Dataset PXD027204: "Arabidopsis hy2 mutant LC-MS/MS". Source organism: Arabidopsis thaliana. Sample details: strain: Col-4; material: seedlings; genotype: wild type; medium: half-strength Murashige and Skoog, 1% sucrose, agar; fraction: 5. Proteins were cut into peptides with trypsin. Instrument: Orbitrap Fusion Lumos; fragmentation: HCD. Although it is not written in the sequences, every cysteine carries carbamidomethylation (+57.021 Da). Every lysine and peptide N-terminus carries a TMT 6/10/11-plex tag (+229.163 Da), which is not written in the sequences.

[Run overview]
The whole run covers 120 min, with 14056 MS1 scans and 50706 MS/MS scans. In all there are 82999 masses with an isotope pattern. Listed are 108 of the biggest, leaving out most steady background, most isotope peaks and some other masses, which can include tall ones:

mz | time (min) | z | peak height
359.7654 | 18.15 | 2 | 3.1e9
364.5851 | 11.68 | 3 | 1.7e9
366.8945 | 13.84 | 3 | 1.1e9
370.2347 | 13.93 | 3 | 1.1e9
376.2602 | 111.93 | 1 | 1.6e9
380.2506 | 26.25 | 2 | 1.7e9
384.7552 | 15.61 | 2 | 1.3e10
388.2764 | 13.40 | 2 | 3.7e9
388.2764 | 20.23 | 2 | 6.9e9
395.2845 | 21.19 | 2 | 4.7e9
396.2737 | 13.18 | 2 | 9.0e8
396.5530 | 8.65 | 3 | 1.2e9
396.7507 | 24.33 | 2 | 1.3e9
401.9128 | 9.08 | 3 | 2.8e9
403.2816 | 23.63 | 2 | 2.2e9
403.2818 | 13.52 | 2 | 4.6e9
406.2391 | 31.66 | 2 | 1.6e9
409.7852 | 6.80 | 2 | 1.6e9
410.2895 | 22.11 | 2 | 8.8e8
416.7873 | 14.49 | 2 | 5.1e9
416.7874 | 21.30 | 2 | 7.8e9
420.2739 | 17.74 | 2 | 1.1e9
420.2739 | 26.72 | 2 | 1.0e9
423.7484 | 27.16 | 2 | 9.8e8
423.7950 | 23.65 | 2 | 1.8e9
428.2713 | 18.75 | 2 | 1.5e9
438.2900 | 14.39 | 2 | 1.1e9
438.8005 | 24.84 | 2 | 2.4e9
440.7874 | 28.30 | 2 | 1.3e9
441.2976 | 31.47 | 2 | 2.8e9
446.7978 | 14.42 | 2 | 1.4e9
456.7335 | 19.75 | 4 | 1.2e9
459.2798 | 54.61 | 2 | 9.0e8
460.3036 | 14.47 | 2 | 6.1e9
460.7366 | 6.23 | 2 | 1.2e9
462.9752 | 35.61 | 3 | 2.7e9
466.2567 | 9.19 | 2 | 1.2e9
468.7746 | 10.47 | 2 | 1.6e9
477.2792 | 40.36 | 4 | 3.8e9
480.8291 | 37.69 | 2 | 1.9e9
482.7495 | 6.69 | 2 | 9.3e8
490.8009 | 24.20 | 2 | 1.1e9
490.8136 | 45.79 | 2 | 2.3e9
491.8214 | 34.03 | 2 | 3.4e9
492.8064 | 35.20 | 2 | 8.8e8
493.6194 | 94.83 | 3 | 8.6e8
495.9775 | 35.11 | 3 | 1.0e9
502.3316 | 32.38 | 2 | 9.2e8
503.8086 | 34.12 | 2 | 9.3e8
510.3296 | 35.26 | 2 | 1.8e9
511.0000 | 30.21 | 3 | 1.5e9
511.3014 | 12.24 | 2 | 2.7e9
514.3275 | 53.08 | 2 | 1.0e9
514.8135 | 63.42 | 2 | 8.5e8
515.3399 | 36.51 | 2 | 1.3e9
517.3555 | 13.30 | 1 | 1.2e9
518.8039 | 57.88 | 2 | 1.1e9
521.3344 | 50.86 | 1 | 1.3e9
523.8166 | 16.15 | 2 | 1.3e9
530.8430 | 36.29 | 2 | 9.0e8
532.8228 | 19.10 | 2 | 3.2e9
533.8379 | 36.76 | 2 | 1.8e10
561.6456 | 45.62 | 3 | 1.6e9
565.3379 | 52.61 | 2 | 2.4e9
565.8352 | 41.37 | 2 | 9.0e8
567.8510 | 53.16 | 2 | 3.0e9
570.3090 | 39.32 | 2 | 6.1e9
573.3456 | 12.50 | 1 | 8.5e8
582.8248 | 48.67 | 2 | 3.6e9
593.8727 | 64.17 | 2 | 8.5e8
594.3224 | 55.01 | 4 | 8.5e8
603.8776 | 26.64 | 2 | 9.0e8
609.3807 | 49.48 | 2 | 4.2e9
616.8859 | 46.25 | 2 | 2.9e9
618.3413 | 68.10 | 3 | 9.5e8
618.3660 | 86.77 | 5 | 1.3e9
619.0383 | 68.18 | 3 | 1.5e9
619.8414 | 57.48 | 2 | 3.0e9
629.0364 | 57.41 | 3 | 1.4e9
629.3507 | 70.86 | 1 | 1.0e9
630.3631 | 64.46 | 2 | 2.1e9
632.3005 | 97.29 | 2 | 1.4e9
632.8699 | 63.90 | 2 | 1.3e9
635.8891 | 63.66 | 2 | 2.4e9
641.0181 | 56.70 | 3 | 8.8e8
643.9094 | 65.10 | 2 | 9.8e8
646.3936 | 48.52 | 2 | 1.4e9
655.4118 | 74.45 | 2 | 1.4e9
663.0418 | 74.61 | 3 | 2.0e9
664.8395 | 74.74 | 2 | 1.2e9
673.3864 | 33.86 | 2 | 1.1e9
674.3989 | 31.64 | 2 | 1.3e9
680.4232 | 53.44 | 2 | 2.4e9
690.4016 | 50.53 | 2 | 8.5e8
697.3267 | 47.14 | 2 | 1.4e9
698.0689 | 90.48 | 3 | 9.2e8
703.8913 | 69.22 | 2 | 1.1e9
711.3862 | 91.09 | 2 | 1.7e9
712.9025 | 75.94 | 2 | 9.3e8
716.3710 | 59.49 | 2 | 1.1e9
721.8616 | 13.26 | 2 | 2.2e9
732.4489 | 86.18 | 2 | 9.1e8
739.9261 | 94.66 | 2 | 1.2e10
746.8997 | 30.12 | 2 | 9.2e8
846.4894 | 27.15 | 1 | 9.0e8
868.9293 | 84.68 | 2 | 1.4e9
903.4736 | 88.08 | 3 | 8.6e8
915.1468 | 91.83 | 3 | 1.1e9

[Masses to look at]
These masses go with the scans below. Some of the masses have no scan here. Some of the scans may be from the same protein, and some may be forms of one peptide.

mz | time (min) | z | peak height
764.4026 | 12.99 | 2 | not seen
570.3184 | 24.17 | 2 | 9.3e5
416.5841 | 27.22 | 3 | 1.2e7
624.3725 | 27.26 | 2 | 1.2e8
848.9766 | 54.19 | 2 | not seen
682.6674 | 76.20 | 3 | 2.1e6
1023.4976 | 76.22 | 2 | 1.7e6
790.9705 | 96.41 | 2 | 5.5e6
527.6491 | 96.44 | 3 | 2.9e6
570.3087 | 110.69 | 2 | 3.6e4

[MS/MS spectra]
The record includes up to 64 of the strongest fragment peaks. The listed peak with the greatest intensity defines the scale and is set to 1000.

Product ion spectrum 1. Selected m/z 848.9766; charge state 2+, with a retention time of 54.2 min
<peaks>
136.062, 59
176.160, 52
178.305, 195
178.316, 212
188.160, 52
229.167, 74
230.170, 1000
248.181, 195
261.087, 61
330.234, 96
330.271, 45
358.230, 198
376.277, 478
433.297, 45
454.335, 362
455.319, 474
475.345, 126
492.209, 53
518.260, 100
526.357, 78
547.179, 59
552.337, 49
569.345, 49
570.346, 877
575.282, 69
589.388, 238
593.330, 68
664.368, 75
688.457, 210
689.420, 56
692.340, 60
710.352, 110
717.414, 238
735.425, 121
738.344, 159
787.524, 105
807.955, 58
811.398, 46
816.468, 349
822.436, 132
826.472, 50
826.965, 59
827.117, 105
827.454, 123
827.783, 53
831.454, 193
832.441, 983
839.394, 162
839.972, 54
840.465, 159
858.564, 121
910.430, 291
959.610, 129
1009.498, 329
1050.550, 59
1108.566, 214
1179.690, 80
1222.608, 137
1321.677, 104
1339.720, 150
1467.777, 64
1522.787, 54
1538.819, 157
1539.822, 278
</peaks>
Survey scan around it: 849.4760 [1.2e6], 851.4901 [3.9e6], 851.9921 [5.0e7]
Rank 1: QCGYTAVVNVK (99%)
From: Protein REDUCED CHLOROPLAST COVERAGE 3 (REC3, F4HZK4)
Interpreted peaks: 376.277 = y1 +K | 475.345 = y2 +V | 589.388 = y3 +N | 688.457 = y4 +V | 787.524 = y5 +V | 858.564 = y6 +A | 959.610 = y7 +T | 1179.690 = y9 +GY | 1339.720 = y10 +C | 358.230 = b1 +Q | 518.260 = b2 +C | 575.282 = b3 +G | 738.344 = b4 +Y | 839.394 = b5 +T | 910.430 = b6 +A | 1009.498 = b7 +V | 1108.566 = b8 +V | 1222.608 = b9 +N | 1321.677 = b10 +V | 330.234 = a1 | 710.352 = a4 | 811.398 = a5 | 839.972 = prec-H2O²⁺ | 840.465 = prec-NH3²⁺ | 230.170 = cleaved tag

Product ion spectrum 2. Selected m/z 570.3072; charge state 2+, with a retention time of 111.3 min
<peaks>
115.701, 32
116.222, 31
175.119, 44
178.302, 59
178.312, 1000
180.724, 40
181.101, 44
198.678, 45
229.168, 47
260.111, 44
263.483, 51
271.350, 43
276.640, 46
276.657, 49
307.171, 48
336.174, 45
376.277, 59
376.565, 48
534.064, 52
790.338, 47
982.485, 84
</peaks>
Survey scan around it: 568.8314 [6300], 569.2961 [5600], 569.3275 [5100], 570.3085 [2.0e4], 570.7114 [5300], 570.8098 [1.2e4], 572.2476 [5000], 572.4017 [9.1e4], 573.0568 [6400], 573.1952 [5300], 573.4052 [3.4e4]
Rank 1: unknown

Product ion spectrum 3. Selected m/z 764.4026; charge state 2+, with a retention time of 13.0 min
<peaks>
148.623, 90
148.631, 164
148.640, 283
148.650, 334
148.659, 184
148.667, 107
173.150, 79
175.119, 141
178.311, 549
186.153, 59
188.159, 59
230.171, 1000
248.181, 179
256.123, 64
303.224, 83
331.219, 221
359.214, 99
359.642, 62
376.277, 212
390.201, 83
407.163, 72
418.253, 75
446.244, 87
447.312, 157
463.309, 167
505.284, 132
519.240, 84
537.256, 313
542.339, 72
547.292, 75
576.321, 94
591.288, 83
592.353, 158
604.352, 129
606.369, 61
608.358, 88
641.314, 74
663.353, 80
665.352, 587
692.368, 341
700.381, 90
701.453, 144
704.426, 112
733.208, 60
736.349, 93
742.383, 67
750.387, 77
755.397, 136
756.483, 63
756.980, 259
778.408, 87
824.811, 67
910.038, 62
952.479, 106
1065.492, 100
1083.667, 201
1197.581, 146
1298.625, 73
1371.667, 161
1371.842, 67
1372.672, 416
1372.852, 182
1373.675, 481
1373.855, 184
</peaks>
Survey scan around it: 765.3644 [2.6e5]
Rank 1: TSSASSGEESK (99%)
From: Protein REDUCED CHLOROPLAST COVERAGE 3 (REC3, F4HZK4)
Interpreted peaks: 376.277 = y1 +K | 463.309 = y2 +S | 592.353 = y3 +E | 952.479 = y7 | 1197.581 = y10 +SSA | 331.219 = b1 +T | 418.253 = b2 +S | 505.284 = b3 +S | 576.321 = b4 +A | 663.353 = b5 +S | 750.387 = b6 +S | 1065.492 = b9 +GEE | 303.224 = a1 | 755.397 = prec-H2O²⁺ | 230.171 = cleaved tag

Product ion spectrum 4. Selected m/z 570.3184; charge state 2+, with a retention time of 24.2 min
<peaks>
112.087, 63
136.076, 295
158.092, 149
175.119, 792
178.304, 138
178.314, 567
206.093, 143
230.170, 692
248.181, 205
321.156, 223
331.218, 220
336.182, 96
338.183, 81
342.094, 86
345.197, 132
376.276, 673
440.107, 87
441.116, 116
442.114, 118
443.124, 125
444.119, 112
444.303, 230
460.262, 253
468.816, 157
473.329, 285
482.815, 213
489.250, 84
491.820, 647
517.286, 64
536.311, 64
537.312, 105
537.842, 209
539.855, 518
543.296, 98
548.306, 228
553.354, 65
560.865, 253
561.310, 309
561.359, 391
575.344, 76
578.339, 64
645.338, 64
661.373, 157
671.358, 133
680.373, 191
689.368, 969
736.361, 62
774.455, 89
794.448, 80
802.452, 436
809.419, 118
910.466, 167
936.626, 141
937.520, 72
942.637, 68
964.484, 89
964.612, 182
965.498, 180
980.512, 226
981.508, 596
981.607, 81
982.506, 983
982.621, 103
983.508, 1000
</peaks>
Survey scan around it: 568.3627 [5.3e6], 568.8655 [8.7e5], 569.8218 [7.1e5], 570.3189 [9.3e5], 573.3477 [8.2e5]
Rank 1: TETQIYR (99%)
From: Protein REDUCED CHLOROPLAST COVERAGE 3 (REC3, F4HZK4)
Interpreted peaks: 175.119 = y1 +R | 338.183 = y2 +Y | 680.373 = y5 +TQI | 809.419 = y6 +E | 331.218 = b1 +T | 460.262 = b2 +E | 561.310 = b3 +T | 689.368 = b4 +Q | 802.452 = b5 +I | 158.092 = y1-NH3 | 321.156 = y2-NH3 | 543.296 = b3-H2O | 671.358 = b4-H2O | 661.373 = a4 | 774.455 = a5 | 112.087 = immonium R-NH3 | 136.076 = immonium Y | 230.170 = cleaved tag

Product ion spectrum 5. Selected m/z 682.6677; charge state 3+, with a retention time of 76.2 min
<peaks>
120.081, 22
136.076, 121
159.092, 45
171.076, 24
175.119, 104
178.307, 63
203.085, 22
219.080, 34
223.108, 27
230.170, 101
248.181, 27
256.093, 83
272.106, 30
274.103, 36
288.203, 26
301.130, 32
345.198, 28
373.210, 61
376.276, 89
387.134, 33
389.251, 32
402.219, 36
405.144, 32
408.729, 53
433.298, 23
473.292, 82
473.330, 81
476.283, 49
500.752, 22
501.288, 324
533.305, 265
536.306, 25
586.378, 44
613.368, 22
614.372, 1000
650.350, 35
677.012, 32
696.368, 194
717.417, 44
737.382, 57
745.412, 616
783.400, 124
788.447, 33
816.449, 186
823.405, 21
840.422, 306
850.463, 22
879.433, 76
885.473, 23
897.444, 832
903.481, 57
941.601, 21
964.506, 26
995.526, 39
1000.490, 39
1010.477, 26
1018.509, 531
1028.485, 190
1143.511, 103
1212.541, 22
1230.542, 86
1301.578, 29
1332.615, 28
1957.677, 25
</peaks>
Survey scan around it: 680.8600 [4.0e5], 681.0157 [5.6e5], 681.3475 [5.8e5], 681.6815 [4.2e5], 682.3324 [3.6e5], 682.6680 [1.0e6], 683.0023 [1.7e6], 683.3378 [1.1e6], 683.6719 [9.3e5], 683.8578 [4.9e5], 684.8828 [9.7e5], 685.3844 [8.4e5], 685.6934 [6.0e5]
Rank 1: DGVLMASDMGGSYGSTLR (99%)
From: Proteasome subunit beta type-4 (PBG1, Q7DLR9)
Interpreted peaks: 175.119 = y1 +R | 288.203 = y2 +L | 389.251 = y3 +T | 476.283 = y4 +S | 533.305 = y5 +G | 696.368 = y6 +Y | 783.400 = y7 +S | 840.422 = y8 +G | 897.444 = y9 +G | 1028.485 = y10 +M | 1143.511 = y11 +D | 1230.542 = y12 +S | 1301.578 = y13 +A | 345.198 = b1 +D | 402.219 = b2 +G | 501.288 = b3 +V | 614.372 = b4 +L | 745.412 = b5 +M | 816.449 = b6 +A | 903.481 = b7 +S | 1018.509 = b8 +D | 879.433 = y9-H2O | 1010.477 = y10-H2O | 1212.541 = y12-H2O | 885.473 = b7-H2O | 1000.490 = b8-H2O | 1332.615 = b12-H2O | 473.292 = a3 | 586.378 = a4 | 717.417 = a5 | 203.085 = internal-MA | 256.093 = internal-ASD-H2O | 274.103 = internal-ASD | 405.144 = internal-MASD | 136.076 = immonium Y | 230.170 = cleaved tag

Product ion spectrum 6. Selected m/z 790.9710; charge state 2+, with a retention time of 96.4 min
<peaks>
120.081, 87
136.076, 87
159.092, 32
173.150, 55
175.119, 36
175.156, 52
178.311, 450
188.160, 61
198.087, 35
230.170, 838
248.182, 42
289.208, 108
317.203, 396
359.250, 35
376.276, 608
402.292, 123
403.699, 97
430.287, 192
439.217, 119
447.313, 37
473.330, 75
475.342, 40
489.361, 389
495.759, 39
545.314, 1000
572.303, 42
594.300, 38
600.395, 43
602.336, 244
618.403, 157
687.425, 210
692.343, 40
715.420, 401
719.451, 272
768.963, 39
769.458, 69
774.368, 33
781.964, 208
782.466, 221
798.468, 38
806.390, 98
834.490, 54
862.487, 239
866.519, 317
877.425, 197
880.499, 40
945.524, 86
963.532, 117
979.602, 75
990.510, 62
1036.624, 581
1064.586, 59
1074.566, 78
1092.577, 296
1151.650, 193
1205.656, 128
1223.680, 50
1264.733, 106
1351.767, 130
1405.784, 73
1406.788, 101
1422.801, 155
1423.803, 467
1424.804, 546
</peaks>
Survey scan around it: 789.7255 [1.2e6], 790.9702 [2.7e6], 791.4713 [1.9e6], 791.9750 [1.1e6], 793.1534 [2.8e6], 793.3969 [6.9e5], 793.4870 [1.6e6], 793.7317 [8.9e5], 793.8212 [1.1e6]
Rank 1: SIDGLFTELK (99%)
From: Protein REDUCED CHLOROPLAST COVERAGE 3 (REC3, F4HZK4)
Interpreted peaks: 376.276 = y1 +K | 489.361 = y2 +L | 618.403 = y3 +E | 719.451 = y4 +T | 866.519 = y5 +F | 979.602 = y6 +L | 1036.624 = y7 +G | 1151.650 = y8 +D | 1264.733 = y9 +I | 317.203 = b1 +S | 430.287 = b2 +I | 545.314 = b3 +D | 602.336 = b4 +G | 715.420 = b5 +L | 862.487 = b6 +F | 963.532 = b7 +T | 1092.577 = b8 +E | 1205.656 = b9 +L | 359.250 = y1-NH3 | 600.395 = y3-H2O | 945.524 = b7-H2O | 1074.566 = b8-H2O | 289.208 = a1 | 402.292 = a2 | 687.425 = a5 | 834.490 = a6 | 1064.586 = a8 | 781.964 = prec-H2O²⁺ | 120.081 = immonium F | 230.170 = cleaved tag | 782.466 = prec-H2O²⁺ isotope

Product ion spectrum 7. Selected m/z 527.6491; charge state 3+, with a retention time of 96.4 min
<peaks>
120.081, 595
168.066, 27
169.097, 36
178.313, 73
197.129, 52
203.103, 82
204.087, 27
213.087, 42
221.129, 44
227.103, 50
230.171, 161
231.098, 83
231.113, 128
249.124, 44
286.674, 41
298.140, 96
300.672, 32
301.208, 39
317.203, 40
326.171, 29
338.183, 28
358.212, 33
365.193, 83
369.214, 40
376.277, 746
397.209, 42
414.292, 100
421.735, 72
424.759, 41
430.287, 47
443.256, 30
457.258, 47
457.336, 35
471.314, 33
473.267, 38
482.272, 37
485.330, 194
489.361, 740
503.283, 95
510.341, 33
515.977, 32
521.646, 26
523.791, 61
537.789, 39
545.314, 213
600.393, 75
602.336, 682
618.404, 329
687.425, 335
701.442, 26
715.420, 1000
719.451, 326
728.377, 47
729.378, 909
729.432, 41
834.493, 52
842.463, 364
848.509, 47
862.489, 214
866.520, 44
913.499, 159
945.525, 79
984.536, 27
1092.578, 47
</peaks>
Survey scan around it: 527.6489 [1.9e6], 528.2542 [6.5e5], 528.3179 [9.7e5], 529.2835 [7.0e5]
The same neutral mass as scan 6, at another charge and at about the same time. The peaks in common include scan 6's b5, b6, b8, y1, y2, y3, y4 and y5.
Rank 1: SIDGLFTELK (99%)
From: Protein REDUCED CHLOROPLAST COVERAGE 3 (REC3, F4HZK4)
Interpreted peaks: 376.277 = y1 +K | 489.361 = y2 +L | 618.404 = y3 +E | 719.451 = y4 +T | 866.520 = y5 +F | 317.203 = b1 +S | 430.287 = b2 +I | 545.314 = b3 +D | 602.336 = b4 +G | 715.420 = b5 +L | 862.489 = b6 +F | 1092.578 = b8 +TE | 600.393 = y3-H2O | 701.442 = y4-H2O | 848.509 = y5-H2O | 424.759 = y5-H2O²⁺ | 945.525 = b7-H2O | 687.425 = a5 | 834.493 = a6 | 521.646 = prec-H2O³⁺ | 203.103 = internal-TE-CO | 213.087 = internal-TE-H2O | 221.129 = internal-FT-CO | 231.098 = internal-TE | 231.113 = internal-FT-H2O | 249.124 = internal-FT | 120.081 = immonium F | 230.171 = cleaved tag

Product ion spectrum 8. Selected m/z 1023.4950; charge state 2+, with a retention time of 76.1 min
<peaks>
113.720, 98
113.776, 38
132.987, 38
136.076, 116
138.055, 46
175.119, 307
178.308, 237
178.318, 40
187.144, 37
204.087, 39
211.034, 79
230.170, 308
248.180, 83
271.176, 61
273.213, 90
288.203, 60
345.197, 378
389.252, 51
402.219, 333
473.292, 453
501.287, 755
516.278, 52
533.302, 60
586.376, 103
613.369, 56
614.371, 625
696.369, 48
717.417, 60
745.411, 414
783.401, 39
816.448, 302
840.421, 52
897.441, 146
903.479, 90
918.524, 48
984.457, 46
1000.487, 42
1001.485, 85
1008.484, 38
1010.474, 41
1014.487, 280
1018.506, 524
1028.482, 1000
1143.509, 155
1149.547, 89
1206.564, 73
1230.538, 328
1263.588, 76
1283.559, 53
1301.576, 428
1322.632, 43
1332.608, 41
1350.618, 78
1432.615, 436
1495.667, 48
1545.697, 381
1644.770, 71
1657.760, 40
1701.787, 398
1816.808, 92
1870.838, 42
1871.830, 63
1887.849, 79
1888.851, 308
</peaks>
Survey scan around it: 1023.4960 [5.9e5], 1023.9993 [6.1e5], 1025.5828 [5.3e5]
Same neutral mass as scan 5, in a different charge state and at about the same time. Recurring here: that scan's y6, y7, y8, y9, y10, y11, y12 and y13.
Rank 1: DGVLMASDMGGSYGSTLR (99%)
From: Proteasome subunit beta type-4 (PBG1, Q7DLR9)
Interpreted peaks: 175.119 = y1 +R | 288.203 = y2 +L | 389.252 = y3 +T | 533.302 = y5 +GS | 696.369 = y6 +Y | 783.401 = y7 +S | 840.421 = y8 +G | 897.441 = y9 +G | 1028.482 = y10 +M | 1143.509 = y11 +D | 1230.538 = y12 +S | 1301.576 = y13 +A | 1432.615 = y14 +M | 1545.697 = y15 +L | 1644.770 = y16 +V | 1701.787 = y17 +G | 345.197 = b1 +D | 402.219 = b2 +G | 501.287 = b3 +V | 614.371 = b4 +L | 745.411 = b5 +M | 816.448 = b6 +A | 903.479 = b7 +S | 1018.506 = b8 +D | 1149.547 = b9 +M | 1206.564 = b10 +G | 1263.588 = b11 +G | 1350.618 = b12 +S | 271.176 = y2-NH3 | 516.278 = y5-NH3 | 1010.474 = y10-H2O | 1283.559 = y13-H2O | 1000.487 = b8-H2O | 1332.608 = b12-H2O | 1495.667 = b13-H2O | 473.292 = a3 | 586.376 = a4 | 717.417 = a5 | 1322.632 = a12 | 1014.487 = prec-H2O²⁺ | 136.076 = immonium Y | 230.170 = cleaved tag

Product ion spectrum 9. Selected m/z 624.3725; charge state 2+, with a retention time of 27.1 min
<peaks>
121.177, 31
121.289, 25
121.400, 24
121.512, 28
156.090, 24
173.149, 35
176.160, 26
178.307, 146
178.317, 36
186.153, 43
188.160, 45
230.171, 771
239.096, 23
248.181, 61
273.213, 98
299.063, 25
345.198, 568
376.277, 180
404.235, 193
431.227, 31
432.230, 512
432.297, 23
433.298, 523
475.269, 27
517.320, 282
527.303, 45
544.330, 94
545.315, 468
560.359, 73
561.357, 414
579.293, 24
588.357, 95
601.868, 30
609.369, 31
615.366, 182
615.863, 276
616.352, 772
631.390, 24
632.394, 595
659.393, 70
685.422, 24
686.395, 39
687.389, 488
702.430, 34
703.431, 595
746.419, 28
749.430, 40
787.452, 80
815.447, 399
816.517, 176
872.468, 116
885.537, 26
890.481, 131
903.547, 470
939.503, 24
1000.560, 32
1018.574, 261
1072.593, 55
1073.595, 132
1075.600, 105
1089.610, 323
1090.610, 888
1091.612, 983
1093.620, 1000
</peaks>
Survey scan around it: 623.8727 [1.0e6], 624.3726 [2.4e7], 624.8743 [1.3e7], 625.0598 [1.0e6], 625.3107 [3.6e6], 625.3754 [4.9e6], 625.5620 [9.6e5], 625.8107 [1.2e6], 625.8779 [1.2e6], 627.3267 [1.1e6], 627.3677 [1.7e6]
Rank 1: DSLAAQGK (99%)
From: Large ribosomal subunit protein eL42z/eL42y (RPL36AA, O23290)
Interpreted peaks: 376.277 = y1 +K | 433.298 = y2 +G | 561.357 = y3 +Q | 632.394 = y4 +A | 703.431 = y5 +A | 816.517 = y6 +L | 903.547 = y7 +S | 345.198 = b1 +D | 432.230 = b2 +S | 545.315 = b3 +L | 616.352 = b4 +A | 687.389 = b5 +A | 815.447 = b6 +Q | 872.468 = b7 +G | 544.330 = y3-NH3 | 885.537 = y7-H2O | 527.303 = b3-H2O | 404.235 = a2 | 517.320 = a3 | 588.357 = a4 | 659.393 = a5 | 787.452 = a6 | 615.366 = prec-H2O²⁺ | 615.863 = prec-NH3²⁺ | 230.171 = cleaved tag

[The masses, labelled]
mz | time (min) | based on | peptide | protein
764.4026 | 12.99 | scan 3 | TSSASSGEESK | REC3
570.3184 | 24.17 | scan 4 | TETQIYR | REC3
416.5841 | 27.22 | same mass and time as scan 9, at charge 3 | DSLAAQGK | RPL36AA
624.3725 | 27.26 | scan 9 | DSLAAQGK | RPL36AA
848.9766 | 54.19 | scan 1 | QCGYTAVVNVK | REC3
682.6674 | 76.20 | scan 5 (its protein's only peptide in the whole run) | DGVLMASDMGGSYGSTLR | PBG1 (rests on one peptide)
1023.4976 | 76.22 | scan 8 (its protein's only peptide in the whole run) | DGVLMASDMGGSYGSTLR | PBG1 (rests on one peptide)
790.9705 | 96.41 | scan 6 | SIDGLFTELK | REC3
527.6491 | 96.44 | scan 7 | SIDGLFTELK | REC3
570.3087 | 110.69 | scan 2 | unassigned | -

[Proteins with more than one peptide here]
- Scans 1, 3, 4, 6 and 7: 4 peptides of Protein REDUCED CHLOROPLAST COVERAGE 3 (REC3, F4HZK4). These scans cover residues 445-455, 617-626 and 1333-1350 of its 1608 residues.